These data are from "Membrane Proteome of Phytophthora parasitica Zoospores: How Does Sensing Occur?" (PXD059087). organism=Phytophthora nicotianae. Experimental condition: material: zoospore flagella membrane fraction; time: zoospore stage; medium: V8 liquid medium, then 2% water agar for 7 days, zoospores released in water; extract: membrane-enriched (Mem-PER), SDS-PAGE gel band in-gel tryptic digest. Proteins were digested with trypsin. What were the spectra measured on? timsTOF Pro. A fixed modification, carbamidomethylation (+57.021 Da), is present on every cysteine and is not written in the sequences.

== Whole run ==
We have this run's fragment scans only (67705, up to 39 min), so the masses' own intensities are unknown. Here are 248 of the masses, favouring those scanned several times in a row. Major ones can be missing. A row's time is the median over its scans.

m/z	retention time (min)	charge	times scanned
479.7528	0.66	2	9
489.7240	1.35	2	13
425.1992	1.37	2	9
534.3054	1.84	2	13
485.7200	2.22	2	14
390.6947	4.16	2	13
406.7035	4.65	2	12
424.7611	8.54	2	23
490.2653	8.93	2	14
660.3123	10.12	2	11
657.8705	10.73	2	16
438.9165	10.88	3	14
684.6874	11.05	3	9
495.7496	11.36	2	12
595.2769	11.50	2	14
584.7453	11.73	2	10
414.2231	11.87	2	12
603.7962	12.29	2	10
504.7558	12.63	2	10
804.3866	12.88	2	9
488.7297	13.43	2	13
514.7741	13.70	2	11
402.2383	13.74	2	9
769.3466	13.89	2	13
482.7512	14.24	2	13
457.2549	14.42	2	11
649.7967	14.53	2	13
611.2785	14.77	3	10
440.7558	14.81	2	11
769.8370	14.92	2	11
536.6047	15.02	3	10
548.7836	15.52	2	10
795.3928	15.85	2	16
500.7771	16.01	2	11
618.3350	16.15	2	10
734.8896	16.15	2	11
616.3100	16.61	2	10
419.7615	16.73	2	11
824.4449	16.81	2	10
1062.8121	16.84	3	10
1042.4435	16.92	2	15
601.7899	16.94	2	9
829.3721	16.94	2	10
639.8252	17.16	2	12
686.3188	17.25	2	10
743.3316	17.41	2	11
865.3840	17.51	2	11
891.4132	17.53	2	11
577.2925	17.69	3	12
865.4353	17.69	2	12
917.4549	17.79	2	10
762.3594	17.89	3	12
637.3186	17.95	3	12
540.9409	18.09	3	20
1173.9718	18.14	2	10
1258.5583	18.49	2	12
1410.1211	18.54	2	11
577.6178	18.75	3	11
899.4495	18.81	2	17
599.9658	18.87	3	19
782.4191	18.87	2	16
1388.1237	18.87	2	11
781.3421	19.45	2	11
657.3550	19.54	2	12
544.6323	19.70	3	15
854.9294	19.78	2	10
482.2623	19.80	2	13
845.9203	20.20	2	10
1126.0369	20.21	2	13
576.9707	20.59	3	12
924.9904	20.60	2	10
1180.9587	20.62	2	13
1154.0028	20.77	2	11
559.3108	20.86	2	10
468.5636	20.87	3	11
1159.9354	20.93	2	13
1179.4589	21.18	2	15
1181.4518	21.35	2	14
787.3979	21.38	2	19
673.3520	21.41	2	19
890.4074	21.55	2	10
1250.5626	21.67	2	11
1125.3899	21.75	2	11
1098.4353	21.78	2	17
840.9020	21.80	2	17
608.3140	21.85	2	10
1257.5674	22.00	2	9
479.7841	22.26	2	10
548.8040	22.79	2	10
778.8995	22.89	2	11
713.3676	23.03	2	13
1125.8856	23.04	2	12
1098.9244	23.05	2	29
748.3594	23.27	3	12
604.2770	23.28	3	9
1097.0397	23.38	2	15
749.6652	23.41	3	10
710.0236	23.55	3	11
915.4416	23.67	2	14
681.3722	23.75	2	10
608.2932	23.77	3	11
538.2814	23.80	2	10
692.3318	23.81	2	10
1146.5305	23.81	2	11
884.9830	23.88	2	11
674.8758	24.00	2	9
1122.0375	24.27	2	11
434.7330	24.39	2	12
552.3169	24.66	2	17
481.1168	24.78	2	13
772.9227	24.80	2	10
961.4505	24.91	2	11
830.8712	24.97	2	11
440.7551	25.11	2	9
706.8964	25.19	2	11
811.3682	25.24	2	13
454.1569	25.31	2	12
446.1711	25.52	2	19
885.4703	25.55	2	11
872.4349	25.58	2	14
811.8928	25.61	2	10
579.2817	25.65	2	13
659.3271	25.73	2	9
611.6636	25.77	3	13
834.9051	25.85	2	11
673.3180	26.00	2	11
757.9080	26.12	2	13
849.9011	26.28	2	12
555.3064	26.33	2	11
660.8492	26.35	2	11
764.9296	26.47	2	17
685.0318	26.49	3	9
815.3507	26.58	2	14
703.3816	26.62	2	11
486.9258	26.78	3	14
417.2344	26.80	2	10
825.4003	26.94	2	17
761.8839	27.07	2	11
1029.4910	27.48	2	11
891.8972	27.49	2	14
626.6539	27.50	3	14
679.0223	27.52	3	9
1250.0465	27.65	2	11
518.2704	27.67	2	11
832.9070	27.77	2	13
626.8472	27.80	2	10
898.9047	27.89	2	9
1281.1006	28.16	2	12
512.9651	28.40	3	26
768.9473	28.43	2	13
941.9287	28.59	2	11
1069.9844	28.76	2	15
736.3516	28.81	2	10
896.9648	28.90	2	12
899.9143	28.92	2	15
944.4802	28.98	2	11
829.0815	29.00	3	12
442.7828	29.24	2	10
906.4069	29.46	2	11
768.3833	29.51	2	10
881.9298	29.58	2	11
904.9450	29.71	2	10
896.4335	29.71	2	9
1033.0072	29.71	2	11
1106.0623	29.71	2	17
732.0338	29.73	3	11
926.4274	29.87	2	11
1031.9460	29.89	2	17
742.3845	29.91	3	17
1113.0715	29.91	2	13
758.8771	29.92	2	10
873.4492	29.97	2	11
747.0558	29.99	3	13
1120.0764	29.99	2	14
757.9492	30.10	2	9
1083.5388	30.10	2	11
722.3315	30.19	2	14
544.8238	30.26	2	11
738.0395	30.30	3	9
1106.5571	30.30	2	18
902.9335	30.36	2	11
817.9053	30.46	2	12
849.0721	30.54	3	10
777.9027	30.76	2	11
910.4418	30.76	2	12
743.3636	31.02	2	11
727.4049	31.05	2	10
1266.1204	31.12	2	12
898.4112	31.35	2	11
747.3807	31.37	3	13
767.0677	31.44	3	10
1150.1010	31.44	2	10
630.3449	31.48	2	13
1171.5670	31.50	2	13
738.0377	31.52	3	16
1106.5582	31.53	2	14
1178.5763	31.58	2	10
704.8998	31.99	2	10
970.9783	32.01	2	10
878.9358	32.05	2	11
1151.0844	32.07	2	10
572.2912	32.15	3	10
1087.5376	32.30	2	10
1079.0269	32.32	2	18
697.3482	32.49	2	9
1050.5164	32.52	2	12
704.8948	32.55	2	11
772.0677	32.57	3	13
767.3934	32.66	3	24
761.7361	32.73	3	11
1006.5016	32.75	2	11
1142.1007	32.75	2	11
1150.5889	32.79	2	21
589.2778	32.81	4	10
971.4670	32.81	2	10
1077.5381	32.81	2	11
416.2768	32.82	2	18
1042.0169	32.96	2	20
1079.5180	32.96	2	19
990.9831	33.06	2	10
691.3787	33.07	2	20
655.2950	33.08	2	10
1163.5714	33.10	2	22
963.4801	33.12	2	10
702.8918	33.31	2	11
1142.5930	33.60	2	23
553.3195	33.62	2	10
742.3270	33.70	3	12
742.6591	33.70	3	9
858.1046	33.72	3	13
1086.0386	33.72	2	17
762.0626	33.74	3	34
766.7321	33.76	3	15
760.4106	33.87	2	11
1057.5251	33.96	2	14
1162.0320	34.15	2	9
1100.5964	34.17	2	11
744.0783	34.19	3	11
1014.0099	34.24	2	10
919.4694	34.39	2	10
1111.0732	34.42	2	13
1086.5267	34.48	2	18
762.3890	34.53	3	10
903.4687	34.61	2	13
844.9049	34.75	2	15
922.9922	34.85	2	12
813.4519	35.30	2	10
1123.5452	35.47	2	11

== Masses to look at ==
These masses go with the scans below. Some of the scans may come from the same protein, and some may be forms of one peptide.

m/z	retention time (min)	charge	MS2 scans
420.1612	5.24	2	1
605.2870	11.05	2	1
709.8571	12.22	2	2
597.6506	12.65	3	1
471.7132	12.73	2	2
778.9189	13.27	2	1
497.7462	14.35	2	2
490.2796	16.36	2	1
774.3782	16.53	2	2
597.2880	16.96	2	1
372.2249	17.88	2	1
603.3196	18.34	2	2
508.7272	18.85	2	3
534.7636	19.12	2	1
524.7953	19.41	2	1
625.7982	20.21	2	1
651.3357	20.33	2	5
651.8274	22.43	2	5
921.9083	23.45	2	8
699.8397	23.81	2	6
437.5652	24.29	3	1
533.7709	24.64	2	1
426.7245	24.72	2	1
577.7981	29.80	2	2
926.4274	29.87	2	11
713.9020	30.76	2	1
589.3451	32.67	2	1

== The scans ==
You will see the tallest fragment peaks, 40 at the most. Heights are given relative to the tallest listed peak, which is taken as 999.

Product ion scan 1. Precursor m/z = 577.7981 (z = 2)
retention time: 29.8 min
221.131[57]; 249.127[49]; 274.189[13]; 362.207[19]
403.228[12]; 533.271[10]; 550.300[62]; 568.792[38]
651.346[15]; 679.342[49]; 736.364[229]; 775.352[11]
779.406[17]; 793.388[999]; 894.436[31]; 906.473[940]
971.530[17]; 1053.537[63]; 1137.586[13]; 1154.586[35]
Fragment assignments:
m/z 221.131: a2
m/z 249.127: b2
m/z 274.189: y2
m/z 362.207: b3
m/z 403.228: y3
m/z 533.271: y4-NH3
m/z 550.300: y4
m/z 568.792: precursor-H2O^2
m/z 679.342: y5
m/z 736.364: y6
m/z 793.388: y7
m/z 906.473: y8
m/z 1053.537: y9
m/z 1154.586: precursor
Ranking:
  TFLGGEFEVR (very strong, 99%)

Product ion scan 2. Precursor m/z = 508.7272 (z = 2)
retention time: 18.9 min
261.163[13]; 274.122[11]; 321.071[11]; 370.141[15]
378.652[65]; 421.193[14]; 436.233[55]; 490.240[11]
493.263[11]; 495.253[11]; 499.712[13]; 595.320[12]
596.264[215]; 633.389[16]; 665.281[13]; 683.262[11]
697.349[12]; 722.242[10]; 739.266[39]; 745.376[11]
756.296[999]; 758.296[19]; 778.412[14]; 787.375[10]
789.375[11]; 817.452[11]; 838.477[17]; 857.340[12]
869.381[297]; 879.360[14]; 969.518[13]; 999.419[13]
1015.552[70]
Fragment assignments:
m/z 261.163: b2
m/z 274.122: internal LC
m/z 321.071: internal CC
m/z 370.141: y5-NH3^2
m/z 378.652: y5^2
m/z 421.193: b3
m/z 436.233: y3
m/z 596.264: y4
m/z 739.266: y5-NH3
m/z 756.296: y5
m/z 869.381: y6
Ranking:
  FLCCFNR (very strong, 99%)

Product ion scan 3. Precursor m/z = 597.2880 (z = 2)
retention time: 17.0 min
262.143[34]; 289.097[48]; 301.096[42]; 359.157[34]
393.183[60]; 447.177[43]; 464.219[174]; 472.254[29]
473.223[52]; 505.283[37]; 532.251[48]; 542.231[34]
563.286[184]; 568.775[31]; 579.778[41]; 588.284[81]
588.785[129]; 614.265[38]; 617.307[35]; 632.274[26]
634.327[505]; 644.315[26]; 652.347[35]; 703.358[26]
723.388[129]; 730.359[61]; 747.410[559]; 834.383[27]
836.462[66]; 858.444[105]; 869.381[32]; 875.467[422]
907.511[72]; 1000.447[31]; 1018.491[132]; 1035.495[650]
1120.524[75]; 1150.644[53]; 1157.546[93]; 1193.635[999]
Fragment assignments:
m/z 262.143: y2
m/z 289.097: internal CQ
m/z 301.096: b3-H2O
m/z 393.183: y3
m/z 464.219: y4
m/z 473.223: internal CQLA
m/z 542.231: b5-H2O
m/z 563.286: y5
m/z 568.775: y10^2
m/z 588.284: precursor-H2O^2
m/z 614.265: b6-NH3
m/z 617.307: y6-NH3
m/z 634.327: y6
m/z 730.359: b7
m/z 747.410: y7
m/z 858.444: y8-NH3
m/z 875.467: y8
m/z 1035.495: y9
Ranking:
  GTCQLAVAMDK (very strong, 99%)

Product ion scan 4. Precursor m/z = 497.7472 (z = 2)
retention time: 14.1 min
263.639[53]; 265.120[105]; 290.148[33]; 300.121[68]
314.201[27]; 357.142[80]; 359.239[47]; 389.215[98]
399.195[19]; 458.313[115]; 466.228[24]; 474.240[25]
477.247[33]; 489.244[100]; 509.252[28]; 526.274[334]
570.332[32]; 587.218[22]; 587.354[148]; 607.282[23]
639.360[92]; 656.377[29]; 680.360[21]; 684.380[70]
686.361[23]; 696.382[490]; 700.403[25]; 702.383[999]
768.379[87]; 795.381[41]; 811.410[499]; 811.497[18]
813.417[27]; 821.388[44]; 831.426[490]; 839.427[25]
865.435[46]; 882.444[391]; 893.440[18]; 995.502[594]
Fragment assignments: -
Ranking: none found

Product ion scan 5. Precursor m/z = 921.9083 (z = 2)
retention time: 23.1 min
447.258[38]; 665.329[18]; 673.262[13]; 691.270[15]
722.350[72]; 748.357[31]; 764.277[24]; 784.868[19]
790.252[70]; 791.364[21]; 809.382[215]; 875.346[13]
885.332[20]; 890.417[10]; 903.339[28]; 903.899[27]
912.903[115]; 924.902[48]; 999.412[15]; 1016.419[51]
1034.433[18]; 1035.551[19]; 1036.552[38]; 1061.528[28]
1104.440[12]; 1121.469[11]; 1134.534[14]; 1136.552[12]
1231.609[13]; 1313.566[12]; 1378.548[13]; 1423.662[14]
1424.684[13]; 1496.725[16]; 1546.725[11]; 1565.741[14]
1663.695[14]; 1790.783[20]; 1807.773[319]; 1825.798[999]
Fragment assignments: -
Ranking: no reliable match

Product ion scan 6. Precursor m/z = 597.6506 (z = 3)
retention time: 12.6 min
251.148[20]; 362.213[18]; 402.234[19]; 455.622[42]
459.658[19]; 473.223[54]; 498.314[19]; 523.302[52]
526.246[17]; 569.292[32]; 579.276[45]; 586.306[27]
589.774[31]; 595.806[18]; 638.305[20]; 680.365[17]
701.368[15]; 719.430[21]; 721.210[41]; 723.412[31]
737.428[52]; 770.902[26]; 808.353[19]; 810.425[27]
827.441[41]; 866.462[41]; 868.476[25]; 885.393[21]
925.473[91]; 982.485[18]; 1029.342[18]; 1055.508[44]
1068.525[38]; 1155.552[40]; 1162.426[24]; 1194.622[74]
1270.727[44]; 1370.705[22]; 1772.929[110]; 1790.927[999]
Fragment assignments: -
Ranking: not identified

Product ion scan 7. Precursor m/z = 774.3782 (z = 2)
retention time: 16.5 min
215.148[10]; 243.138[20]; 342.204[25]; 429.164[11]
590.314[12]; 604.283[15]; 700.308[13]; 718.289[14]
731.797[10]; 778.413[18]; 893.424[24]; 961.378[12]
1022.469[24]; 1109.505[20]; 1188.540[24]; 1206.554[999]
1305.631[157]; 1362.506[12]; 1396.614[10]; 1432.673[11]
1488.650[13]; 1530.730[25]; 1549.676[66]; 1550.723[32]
Fragment assignments:
m/z 243.138: b2
m/z 342.204: b3
m/z 429.164: internal PSED
m/z 590.314: y5
m/z 893.424: y8
m/z 1022.469: y9
m/z 1109.505: y10
m/z 1188.540: y11-H2O
m/z 1206.554: y11
m/z 1305.631: y12
Ranking:
  ELVPSEDSTTQDVK (strong, 90%)

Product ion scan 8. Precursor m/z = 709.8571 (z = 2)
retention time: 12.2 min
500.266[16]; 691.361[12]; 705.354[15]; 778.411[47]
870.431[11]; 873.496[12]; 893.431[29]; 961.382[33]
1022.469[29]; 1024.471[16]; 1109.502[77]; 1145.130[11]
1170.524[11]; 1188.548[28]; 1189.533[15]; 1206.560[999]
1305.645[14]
Against scan 7, the neutral mass is about 129.04 Da lighter. The peaks in common include that scan's y8, y9, y10, y11 and y12.
Fragment assignments:
m/z 691.361: y6
m/z 778.411: y7
m/z 893.431: y8
m/z 1022.469: y9
m/z 1109.502: y10
m/z 1188.548: y11-H2O
m/z 1189.533: y11-NH3
m/z 1206.560: y11
m/z 1305.645: y12
Ranking:
  LVPSEDSTTQDVK (strong, 90%)

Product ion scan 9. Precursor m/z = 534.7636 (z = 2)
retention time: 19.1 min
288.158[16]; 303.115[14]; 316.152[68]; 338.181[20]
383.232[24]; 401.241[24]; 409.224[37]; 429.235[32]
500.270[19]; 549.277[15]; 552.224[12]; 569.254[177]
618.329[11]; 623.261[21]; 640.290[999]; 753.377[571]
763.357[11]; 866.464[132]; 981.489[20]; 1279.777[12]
Fragment assignments:
m/z 288.158: a3
m/z 303.115: internal ACA
m/z 316.152: b3
m/z 338.181: y2
m/z 401.241: a4
m/z 409.224: y3
m/z 429.235: b4
m/z 500.270: b5
m/z 552.224: y4-NH3
m/z 569.254: y4
m/z 623.261: y5-NH3
m/z 640.290: y5
m/z 753.377: y6
m/z 866.464: y7
m/z 981.489: y8
Ranking:
  SDLIACAYR (very strong, 99%)

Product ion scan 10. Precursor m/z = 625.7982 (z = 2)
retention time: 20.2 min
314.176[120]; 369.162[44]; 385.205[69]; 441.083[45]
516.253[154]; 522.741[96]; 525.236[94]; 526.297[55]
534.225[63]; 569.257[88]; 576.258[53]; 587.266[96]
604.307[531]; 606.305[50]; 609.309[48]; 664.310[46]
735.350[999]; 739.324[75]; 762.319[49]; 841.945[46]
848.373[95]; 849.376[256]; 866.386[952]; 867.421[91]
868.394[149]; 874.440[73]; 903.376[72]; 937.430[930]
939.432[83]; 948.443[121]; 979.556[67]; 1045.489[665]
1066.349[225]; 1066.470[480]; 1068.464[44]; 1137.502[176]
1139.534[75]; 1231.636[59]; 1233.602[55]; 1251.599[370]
Fragment assignments:
m/z 314.176: b3
m/z 385.205: b4
m/z 516.253: b5
m/z 569.257: y10^2
m/z 604.307: y5
m/z 735.350: y6
m/z 762.319: b7
m/z 848.373: y7-H2O
m/z 849.376: y7-NH3
m/z 866.386: y7
m/z 937.430: y8
m/z 1066.470: y9
m/z 1137.502: y10
Ranking:
  LAEAMMDSNIR (very strong, 99%)

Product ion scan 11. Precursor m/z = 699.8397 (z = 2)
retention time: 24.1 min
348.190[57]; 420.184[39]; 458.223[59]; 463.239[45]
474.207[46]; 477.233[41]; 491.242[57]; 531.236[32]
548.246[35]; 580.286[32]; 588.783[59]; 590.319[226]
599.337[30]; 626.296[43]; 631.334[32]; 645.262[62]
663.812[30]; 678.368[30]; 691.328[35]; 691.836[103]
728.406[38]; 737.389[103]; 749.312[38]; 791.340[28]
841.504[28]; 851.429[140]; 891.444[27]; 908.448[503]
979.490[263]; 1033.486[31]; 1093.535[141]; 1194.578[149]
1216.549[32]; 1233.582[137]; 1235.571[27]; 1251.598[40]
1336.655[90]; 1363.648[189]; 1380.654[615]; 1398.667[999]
Fragment assignments:
m/z 348.190: y4
m/z 420.184: b4
m/z 474.207: b5-NH3
m/z 477.233: y5
m/z 548.246: b6
m/z 588.783: y12-H2O^2
m/z 590.319: y6
m/z 626.296: y13^2
m/z 645.262: b7-NH3
m/z 691.328: precursor-NH3^2
m/z 737.389: y7
m/z 791.340: b8-H2O
m/z 851.429: y8
m/z 908.448: y9
m/z 979.490: y10
m/z 1033.486: b10-H2O
m/z 1093.535: y11
m/z 1194.578: y12
m/z 1233.582: y13-H2O
m/z 1251.598: y13
m/z 1398.667: precursor
Ranking:
  FGTNAGNFLEGGSK (very strong, 99%)

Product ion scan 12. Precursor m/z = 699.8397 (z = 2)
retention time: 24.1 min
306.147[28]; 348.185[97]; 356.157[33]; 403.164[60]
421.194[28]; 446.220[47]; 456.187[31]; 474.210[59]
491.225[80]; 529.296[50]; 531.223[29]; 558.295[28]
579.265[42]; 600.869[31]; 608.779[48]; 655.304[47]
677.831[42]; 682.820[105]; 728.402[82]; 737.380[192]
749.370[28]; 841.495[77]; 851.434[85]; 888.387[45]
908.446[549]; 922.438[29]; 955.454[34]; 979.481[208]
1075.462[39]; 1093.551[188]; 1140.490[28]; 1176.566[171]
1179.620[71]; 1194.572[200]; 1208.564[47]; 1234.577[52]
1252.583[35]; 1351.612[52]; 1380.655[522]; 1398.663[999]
The same precursor as scan 11 and at about the same time. Recurring here: scan 11's y4, y7, y8, y9, y10 and y12.
Fragment assignments:
m/z 306.147: b3
m/z 348.185: y4
m/z 403.164: b4-NH3
m/z 446.220: y9-NH3^2
m/z 491.225: b5
m/z 531.223: b6-NH3
m/z 737.380: y7
m/z 851.434: y8
m/z 908.446: y9
m/z 922.438: b9
m/z 979.481: y10
m/z 1176.566: y12-H2O
m/z 1194.572: y12
m/z 1234.577: y13-NH3
m/z 1398.663: precursor
Ranking:
  FGTNAGNFLEGGSK (very strong, 99%)

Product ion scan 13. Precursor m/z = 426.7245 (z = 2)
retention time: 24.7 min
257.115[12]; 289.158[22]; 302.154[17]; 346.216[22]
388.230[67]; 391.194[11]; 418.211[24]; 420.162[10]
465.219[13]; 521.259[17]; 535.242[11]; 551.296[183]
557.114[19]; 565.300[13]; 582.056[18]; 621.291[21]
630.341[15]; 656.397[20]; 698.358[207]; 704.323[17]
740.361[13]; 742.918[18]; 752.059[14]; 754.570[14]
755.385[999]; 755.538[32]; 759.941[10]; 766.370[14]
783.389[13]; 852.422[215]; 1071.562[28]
Fragment assignments:
m/z 289.158: y2
m/z 302.154: b3
m/z 388.230: y3
m/z 418.211: precursor-NH3^2
m/z 465.219: b4
m/z 551.296: y4
m/z 698.358: y5
m/z 755.385: y6
Ranking:
  PGFYVNR (very strong, 99%)

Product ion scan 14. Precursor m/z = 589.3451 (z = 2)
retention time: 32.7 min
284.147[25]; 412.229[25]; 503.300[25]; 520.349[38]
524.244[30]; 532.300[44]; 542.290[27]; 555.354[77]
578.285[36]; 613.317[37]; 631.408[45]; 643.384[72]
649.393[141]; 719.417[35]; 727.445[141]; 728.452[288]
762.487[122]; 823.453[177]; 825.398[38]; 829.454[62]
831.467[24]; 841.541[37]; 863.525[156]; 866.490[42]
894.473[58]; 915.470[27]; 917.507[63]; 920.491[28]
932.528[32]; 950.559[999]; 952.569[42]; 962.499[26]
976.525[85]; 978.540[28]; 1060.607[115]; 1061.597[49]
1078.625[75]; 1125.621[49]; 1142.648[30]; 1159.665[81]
Fragment assignments:
m/z 520.349: y4
m/z 649.393: y5
m/z 762.487: y6
m/z 863.525: y7
m/z 950.559: y8
m/z 1060.607: y9-H2O
m/z 1061.597: y9-NH3
m/z 1078.625: y9
Ranking:
  VQSTIEFLLK (very strong, 99%)

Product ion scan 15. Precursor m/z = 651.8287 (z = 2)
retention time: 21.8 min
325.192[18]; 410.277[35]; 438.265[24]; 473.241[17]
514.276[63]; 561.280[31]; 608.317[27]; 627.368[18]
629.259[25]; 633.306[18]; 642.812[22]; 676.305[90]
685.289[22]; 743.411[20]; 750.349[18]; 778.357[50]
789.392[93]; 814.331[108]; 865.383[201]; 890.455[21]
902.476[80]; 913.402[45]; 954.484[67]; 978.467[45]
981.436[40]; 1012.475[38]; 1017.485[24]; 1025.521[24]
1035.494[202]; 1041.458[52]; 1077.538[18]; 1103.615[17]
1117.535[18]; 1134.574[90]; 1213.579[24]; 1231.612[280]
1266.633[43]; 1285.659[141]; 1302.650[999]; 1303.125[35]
Fragment assignments:
m/z 325.192: b4
m/z 410.277: a5
m/z 438.265: b5
m/z 642.812: precursor-H2O^2
m/z 778.357: y6
m/z 865.383: y7
m/z 978.467: y8
m/z 1017.485: y9-H2O
m/z 1035.494: y9
m/z 1117.535: y10-NH3
m/z 1134.574: y10
m/z 1213.579: y11-H2O
m/z 1231.612: y11
m/z 1302.650: precursor
Ranking:
  APVGLSTWN[Deamidated]NSR (weak, 55%)
  APVGLSTWNN[Deamidated]SR (weak, 40%)
These differ only in where the modification sits.

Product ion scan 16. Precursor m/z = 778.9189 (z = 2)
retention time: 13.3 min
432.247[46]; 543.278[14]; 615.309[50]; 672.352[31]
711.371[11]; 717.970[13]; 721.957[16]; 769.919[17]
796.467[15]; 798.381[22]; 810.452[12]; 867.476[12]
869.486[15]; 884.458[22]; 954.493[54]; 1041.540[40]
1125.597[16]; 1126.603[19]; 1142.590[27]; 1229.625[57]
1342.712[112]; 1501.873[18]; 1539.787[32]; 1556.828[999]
Fragment assignments:
m/z 432.247: y4
m/z 543.278: y5-NH3
m/z 615.309: y12^2
m/z 672.352: b7-H2O
m/z 769.919: precursor-H2O^2
m/z 810.452: y7
m/z 867.476: y8
m/z 884.458: b9
m/z 954.493: y9
m/z 1041.540: y10
m/z 1125.597: b11
m/z 1126.603: b11 iso1
m/z 1142.590: y11
m/z 1229.625: y12
m/z 1342.712: y13
Ranking:
  TLISTSSGHLQPSTK (very strong, 99%)

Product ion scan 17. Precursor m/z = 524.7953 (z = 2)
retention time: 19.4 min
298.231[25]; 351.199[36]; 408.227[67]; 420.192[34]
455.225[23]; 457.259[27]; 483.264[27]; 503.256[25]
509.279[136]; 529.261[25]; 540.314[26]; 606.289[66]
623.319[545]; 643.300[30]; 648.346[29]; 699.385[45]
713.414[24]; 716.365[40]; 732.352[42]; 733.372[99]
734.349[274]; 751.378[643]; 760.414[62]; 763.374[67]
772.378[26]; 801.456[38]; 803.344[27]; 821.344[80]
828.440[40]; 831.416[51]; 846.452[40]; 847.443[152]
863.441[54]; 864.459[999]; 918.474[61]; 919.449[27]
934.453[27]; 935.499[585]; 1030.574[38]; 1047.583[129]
Fragment assignments:
m/z 351.199: y3
m/z 408.227: y4
m/z 420.192: internal NTGF
m/z 509.279: y5
m/z 540.314: b5
m/z 606.289: y6-NH3
m/z 623.319: y6
m/z 733.372: y7-H2O
m/z 734.349: y7-NH3
m/z 751.378: y7
m/z 828.440: b8-NH3
m/z 846.452: y8-H2O
m/z 847.443: y8-NH3
m/z 864.459: y8
m/z 918.474: y9-NH3
m/z 935.499: y9
Ranking:
  LALQNTGFGK (very strong, 99%)

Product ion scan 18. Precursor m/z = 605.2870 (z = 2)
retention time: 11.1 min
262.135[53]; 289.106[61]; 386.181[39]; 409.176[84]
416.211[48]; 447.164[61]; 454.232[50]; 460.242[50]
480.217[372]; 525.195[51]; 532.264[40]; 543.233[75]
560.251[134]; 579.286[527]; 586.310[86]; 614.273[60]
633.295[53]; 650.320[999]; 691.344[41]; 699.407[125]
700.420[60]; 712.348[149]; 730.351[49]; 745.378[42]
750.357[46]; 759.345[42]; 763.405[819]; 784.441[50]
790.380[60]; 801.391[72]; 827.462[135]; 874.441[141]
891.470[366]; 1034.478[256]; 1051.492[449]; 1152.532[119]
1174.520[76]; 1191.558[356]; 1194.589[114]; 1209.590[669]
Against scan 3, the neutral mass is about 16.00 Da heavier. The peaks in common include that scan's b7 and y2. Shifted by that mass: scan 3's y3 to 409.176, y4 to 480.217, y5 to 579.286, y6 to 650.320, y7 to 763.405.
Fragment assignments:
m/z 262.135: y2
m/z 409.176: y3
m/z 447.164: b4
m/z 480.217: y4
m/z 543.233: b5-NH3
m/z 560.251: b5
m/z 579.286: y5
m/z 633.295: y6-NH3
m/z 650.320: y6
m/z 699.407: y7-CH4SO
m/z 712.348: b7-H2O
m/z 730.351: b7
m/z 745.378: y7-H2O
m/z 763.405: y7
m/z 801.391: b8
m/z 827.462: y8-CH4SO
m/z 874.441: y8-NH3
m/z 891.470: y8
m/z 1034.478: y9-NH3
m/z 1051.492: y9
m/z 1152.532: y10
Ranking:
  GTCQLAVAM[Oxidation]DK (very strong, 99%)

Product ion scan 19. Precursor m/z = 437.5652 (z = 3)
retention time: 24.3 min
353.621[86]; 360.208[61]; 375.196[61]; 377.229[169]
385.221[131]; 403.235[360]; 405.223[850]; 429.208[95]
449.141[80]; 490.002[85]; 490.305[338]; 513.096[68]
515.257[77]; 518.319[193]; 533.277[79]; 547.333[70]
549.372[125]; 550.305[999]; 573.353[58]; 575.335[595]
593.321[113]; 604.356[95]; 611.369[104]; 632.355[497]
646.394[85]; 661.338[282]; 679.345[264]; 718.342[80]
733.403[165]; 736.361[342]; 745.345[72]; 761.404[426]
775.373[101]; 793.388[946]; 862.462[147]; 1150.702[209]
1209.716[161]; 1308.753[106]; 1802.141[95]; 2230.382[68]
Relative to scan 1, the neutral mass is about 156.09 Da heavier. The peaks in common include scan 1's y3, y4, y5, y6 and y7. Shifted by that mass: that scan's b2 to 405.223 (b3 here).
Fragment assignments:
m/z 377.229: a3
m/z 385.221: y3-H2O
m/z 403.235: y3
m/z 405.223: b3
m/z 518.319: b4
m/z 533.277: y4-NH3
m/z 550.305: y4
m/z 575.335: b5
m/z 604.356: a6
m/z 632.355: b6
m/z 661.338: y5-H2O
m/z 679.345: y5
m/z 718.342: y6-H2O
m/z 733.403: a7
m/z 736.361: y6
m/z 761.404: b7
m/z 775.373: y7-H2O
m/z 793.388: y7
Ranking:
  RTFLGGEFEVR (very strong, 99%)

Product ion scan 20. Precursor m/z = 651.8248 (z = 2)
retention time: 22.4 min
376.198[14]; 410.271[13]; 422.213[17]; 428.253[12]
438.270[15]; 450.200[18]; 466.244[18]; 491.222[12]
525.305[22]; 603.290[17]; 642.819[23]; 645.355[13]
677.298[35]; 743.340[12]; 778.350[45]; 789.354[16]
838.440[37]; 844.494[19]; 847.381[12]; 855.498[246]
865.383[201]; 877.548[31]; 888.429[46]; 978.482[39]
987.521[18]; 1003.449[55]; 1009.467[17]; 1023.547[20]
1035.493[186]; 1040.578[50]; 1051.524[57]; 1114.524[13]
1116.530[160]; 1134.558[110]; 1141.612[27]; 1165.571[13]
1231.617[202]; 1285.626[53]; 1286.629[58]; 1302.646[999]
Fragment assignments:
m/z 376.198: y3
m/z 438.270: b5
m/z 491.222: y4
m/z 525.305: b6
m/z 642.819: precursor-H2O^2
m/z 677.298: y5
m/z 778.350: y6
m/z 847.381: y7-H2O
m/z 865.383: y7
m/z 978.482: y8
m/z 1035.493: y9
m/z 1116.530: y10-H2O
m/z 1134.558: y10
m/z 1231.617: y11
m/z 1302.646: precursor
Ranking:
  APVGLSTWN[Deamidated]NSR (strong, 90%)
  APVGLSTWNN[Deamidated]SR (very weak, 5%)
These differ only in where the modification sits.

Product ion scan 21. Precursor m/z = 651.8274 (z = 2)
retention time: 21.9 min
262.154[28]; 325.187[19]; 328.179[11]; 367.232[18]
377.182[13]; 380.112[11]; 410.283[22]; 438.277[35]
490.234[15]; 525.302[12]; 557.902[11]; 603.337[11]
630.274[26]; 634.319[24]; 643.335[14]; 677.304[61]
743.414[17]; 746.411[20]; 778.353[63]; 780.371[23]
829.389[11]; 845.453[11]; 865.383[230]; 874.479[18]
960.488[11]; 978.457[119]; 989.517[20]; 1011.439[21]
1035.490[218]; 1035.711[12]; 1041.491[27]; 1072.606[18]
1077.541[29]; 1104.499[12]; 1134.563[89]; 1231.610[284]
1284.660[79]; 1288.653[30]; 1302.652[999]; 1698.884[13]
The same precursor as scan 20 and at about the same time. A modification may sit on another residue here, which would move the fragments between the two sites. The peaks in common include that scan's b5, b6, y5, y6, y7, y9, y10 and y11.
Fragment assignments:
m/z 262.154: y2
m/z 325.187: b4
m/z 377.182: y3
m/z 438.277: b5
m/z 525.302: b6
m/z 677.304: y5
m/z 778.353: y6
m/z 865.383: y7
m/z 978.457: y8
m/z 1035.490: y9
m/z 1041.491: b10
m/z 1134.563: y10
m/z 1231.610: y11
m/z 1302.652: precursor
Ranking:
  APVGLSTWNN[Deamidated]SR (strong, 95%)

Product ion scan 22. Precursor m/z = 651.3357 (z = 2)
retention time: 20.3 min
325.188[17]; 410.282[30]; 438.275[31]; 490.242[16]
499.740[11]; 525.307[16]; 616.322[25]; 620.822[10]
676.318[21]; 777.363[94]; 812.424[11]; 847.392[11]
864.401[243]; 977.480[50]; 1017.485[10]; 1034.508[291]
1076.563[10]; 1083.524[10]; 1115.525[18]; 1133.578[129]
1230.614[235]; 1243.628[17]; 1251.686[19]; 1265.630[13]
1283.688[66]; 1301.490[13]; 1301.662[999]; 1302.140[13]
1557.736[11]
Against scan 20, this peptide measures about 0.98 Da lighter. The peaks in common include that scan's b5 and b6. Moved by the same mass: that scan's y4 to 490.242, y5 to 676.318, y6 to 777.363, y7 to 864.401, y9 to 1034.508.
Fragment assignments:
m/z 325.188: b4
m/z 438.275: b5
m/z 490.242: y4
m/z 525.307: b6
m/z 676.318: y5
m/z 777.363: y6
m/z 812.424: b8
m/z 864.401: y7
m/z 977.480: y8
m/z 1017.485: y9-NH3
m/z 1034.508: y9
m/z 1133.578: y10
m/z 1230.614: y11
m/z 1301.662: precursor
Ranking:
  APVGLSTWNNSR (very strong, 99%)

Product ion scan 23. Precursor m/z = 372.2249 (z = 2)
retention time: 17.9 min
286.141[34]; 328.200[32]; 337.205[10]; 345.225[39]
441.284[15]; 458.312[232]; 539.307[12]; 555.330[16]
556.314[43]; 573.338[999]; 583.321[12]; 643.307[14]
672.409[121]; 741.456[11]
Fragment assignments:
m/z 286.141: b3
m/z 328.200: y3-NH3
m/z 345.225: y3
m/z 441.284: y4-NH3
m/z 458.312: y4
m/z 555.330: y5-H2O
m/z 556.314: y5-NH3
m/z 573.338: y5
m/z 672.409: y6
Ranking:
  AVDLGLR (strong, 90%)

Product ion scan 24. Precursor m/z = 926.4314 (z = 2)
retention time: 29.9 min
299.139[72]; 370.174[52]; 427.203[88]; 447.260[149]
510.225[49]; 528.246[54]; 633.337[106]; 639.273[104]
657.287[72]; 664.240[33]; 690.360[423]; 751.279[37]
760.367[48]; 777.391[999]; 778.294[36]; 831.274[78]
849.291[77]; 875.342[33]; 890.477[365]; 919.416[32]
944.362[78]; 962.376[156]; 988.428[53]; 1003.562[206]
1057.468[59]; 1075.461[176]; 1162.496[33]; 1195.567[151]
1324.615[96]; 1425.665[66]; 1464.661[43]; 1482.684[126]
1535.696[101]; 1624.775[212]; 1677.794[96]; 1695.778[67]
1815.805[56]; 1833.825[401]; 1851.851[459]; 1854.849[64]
Fragment assignments: -
Ranking: unidentified

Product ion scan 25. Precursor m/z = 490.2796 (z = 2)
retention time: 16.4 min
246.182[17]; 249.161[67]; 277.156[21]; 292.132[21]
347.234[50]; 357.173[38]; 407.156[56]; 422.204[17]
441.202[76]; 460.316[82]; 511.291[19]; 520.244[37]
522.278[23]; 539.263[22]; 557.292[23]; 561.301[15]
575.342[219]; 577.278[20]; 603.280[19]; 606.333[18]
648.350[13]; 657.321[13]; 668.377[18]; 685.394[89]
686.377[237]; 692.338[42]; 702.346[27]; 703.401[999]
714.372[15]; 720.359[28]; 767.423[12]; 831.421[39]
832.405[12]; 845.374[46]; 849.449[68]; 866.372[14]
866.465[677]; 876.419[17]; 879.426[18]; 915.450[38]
Fragment assignments:
m/z 246.182: y2
m/z 249.161: a2
m/z 277.156: b2
m/z 292.132: internal YQ
m/z 347.234: y3
m/z 407.156: internal YQD
m/z 460.316: y4
m/z 520.244: b4
m/z 575.342: y5
m/z 685.394: y6-H2O
m/z 686.377: y6-NH3
m/z 703.401: y6
m/z 866.465: y7
Ranking:
  LYQDITVK (very strong, 98%)

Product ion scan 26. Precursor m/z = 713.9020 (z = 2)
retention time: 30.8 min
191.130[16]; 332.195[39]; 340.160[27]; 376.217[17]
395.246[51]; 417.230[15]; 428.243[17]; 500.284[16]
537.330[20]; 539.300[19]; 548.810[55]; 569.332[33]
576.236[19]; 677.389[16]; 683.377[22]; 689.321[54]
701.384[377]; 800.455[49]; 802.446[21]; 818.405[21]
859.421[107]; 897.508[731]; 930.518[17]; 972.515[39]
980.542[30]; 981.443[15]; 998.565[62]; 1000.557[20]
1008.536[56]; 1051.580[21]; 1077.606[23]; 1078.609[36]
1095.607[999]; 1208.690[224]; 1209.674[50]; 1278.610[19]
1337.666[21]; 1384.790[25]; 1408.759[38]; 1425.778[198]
Fragment assignments:
m/z 332.195: b3
m/z 539.300: y10-H2O^2
m/z 683.377: y6-H2O
m/z 701.384: y6
m/z 800.455: y7
m/z 897.508: y8
m/z 980.542: y9-H2O
m/z 998.565: y9
m/z 1077.606: y10-H2O
m/z 1095.607: y10
m/z 1208.690: y11
Ranking:
  AFLPTPVPNETLK (very strong, 99%)
Another precursor seems to contribute: AIAAEIGLLNDDGR, 2+, precursor 714.38. Ions: b6 569.332, y5 576.236, y6 689.321, y9 972.515

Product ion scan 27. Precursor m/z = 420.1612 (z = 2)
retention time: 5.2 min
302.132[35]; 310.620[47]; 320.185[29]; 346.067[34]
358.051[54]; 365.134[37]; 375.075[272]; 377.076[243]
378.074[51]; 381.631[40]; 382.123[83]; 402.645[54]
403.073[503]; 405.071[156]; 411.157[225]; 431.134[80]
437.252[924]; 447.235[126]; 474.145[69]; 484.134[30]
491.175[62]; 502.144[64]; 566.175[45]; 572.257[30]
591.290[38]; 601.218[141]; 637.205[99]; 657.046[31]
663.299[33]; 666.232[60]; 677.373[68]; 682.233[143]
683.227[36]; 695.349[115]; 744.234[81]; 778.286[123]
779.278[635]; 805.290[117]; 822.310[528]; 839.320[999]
Fragment assignments: -
Ranking: unknown

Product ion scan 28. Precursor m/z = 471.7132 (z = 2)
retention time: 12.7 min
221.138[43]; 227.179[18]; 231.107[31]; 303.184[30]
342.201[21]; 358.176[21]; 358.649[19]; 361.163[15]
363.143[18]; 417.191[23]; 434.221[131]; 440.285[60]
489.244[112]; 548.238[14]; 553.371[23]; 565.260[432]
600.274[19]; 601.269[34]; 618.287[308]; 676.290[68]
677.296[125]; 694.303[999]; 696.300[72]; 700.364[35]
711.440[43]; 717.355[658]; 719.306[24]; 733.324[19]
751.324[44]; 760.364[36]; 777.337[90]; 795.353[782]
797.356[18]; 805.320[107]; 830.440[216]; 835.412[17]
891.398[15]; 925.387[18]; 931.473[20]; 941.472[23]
Fragment assignments:
m/z 417.191: y3-NH3
m/z 434.221: y3
m/z 548.238: y4-NH3
m/z 565.260: y4
m/z 676.290: y5-H2O
m/z 694.303: y5
m/z 777.337: y6-H2O
m/z 795.353: y6
Ranking:
  FTEMMQR (very strong, 99%)

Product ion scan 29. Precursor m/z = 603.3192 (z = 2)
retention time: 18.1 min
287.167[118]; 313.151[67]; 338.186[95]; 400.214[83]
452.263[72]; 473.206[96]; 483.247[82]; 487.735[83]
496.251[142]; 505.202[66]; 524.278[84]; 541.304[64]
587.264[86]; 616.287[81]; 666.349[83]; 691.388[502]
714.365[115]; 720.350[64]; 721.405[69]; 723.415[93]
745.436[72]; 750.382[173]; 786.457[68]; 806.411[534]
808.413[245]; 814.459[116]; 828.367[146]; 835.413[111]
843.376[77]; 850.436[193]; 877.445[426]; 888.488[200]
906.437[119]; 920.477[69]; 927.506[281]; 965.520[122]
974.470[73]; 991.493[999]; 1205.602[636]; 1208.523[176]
Fragment assignments:
m/z 400.214: b4
m/z 487.735: y9-NH3^2
m/z 496.251: y9^2
m/z 691.388: y6
m/z 806.411: y7
m/z 877.445: y8
m/z 974.470: y9-NH3
m/z 991.493: y9
Ranking:
  TLNADAM[Oxidation]NLVK (moderate, 75%)
  something else (very weak, 25%)

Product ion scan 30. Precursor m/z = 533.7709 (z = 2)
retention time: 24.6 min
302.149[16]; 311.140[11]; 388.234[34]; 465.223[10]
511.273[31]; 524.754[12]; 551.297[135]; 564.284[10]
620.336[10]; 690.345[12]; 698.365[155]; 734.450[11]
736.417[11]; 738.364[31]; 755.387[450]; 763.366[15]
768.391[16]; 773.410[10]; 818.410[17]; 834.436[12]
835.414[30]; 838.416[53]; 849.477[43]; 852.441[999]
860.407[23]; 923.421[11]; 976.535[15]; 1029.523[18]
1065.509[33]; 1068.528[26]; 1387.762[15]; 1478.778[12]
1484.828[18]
Against scan 13, the neutral mass is about 214.09 Da heavier. The peaks in common include scan 13's y3, y4, y5 and y6.
Fragment assignments:
m/z 302.149: internal PGF
m/z 311.140: internal FY
m/z 388.234: y3
m/z 551.297: y4
m/z 564.284: internal PGFYV
m/z 698.365: y5
m/z 738.364: y6-NH3
m/z 755.387: y6
m/z 835.414: y7-NH3
m/z 852.441: y7
Ranking:
  DVPGFYVNR (very strong, 99%)

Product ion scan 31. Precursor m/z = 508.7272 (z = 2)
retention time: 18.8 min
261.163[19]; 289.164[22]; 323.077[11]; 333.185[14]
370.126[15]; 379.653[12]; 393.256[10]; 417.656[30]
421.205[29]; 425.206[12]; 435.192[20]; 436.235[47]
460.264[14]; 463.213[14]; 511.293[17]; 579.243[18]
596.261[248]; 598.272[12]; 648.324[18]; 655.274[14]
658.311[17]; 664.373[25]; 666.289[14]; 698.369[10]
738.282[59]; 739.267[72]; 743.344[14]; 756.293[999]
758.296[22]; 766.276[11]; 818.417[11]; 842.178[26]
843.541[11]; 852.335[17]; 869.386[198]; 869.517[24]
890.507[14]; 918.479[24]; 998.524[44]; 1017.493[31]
Same precursor as scan 2 and at about the same time. The peaks in common include that scan's b2, y3, y4, y5 and y6.
Fragment assignments:
m/z 261.163: b2
m/z 289.164: y2
m/z 435.192: y6^2
m/z 436.235: y3
m/z 579.243: y4-NH3
m/z 596.261: y4
m/z 739.267: y5-NH3
m/z 756.293: y5
m/z 852.335: y6-NH3
m/z 869.386: y6
Ranking:
  FLCCFNR (very strong, 99%)

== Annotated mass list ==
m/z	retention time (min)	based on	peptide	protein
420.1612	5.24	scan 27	unknown	-
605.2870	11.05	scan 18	GTCQLAVAM[Oxidation]DK	Arrestin C-terminal-like domain-containing protein (W2JUQ7)
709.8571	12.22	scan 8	LVPSEDSTTQDVK	Arrestin C-terminal-like domain-containing protein (W2JUQ7)
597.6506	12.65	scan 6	unknown	-
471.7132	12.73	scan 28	FTEMMQR	Trifunctional enzyme subunit alpha, mitochondrial (W2LUA9)
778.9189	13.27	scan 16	TLISTSSGHLQPSTK	Arrestin C-terminal-like domain-containing protein (W2JUQ7)
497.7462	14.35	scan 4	unknown	-
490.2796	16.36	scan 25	LYQDITVK	Arrestin C-terminal-like domain-containing protein (W2JUQ7)
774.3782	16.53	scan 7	ELVPSEDSTTQDVK	Arrestin C-terminal-like domain-containing protein (W2JUQ7)
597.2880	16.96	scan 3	GTCQLAVAMDK	Arrestin C-terminal-like domain-containing protein (W2JUQ7)
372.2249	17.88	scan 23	AVDLGLR	Trifunctional enzyme subunit alpha, mitochondrial (W2LUA9)
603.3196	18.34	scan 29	TLNADAM[Oxidation]NLVK (uncertain)	Trifunctional enzyme subunit alpha, mitochondrial (W2LUA9), if the peptide is right
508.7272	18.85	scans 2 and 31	FLCCFNR	Arrestin C-terminal-like domain-containing protein (W2JUQ7)
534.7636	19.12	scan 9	SDLIACAYR	Arrestin C-terminal-like domain-containing protein (W2JUQ7)
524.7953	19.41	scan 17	LALQNTGFGK	NPP1 protein (A0A0W8DKL9)
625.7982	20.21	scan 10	LAEAMMDSNIR	Nitroreductase domain-containing protein (W2KKL2)
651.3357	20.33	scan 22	APVGLSTWNNSR	Uncharacterized protein (W2GE25)
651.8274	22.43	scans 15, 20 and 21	APVGLSTWNN[Deamidated]SR	Uncharacterized protein (W2GE25)
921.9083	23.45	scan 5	unknown	-
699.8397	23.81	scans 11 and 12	FGTNAGNFLEGGSK	NPP1 protein (A0A0W8DKL9)
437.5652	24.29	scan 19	RTFLGGEFEVR	Uncharacterized protein (W2GE25)
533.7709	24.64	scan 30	DVPGFYVNR	Trifunctional enzyme subunit alpha, mitochondrial (W2LUA9)
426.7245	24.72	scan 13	PGFYVNR	Trifunctional enzyme subunit alpha, mitochondrial (W2LUA9)
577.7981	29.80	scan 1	TFLGGEFEVR	Uncharacterized protein (W2GE25)
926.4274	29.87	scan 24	unknown	-
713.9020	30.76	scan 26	AFLPTPVPNETLK	Nitroreductase domain-containing protein (W2KKL2)
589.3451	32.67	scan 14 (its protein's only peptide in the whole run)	VQSTIEFLLK	Rhodanese domain-containing protein (A0A0W8C5W7) (rests on one peptide)

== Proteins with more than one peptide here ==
- Scans 1, 15, 19, 20, 21 and 22: 3 peptides of Uncharacterized protein (AM587_10010217, W2GE25). These scans cover residues 14-24 and 130-141 of its 192 residues.
- Scans 2, 3, 7, 8, 9, 16, 18, 25 and 31: 7 peptides of Arrestin C-terminal-like domain-containing protein (L916_00577, W2JUQ7). These scans cover residues 171-202, 232-239 and 274-297 of its 338 residues.
- Scans 10 and 26: 2 peptides of Nitroreductase domain-containing protein (L917_15410, W2KKL2). These scans cover residues 54-66 and 98-108 of its 279 residues.
- Scans 11, 12 and 17: 2 peptides of NPP1 protein (AM587_10006453, A0A0W8DKL9). These scans cover residues 332-345 and 588-597 of its 619 residues.
- Scans 13, 23, 28 and 30: 4 peptides of Trifunctional enzyme subunit alpha, mitochondrial (L914_02429, W2LUA9). These scans cover residues 509-515, 525-533 and 713-719 of its 747 residues. Scan 29 may belong here too.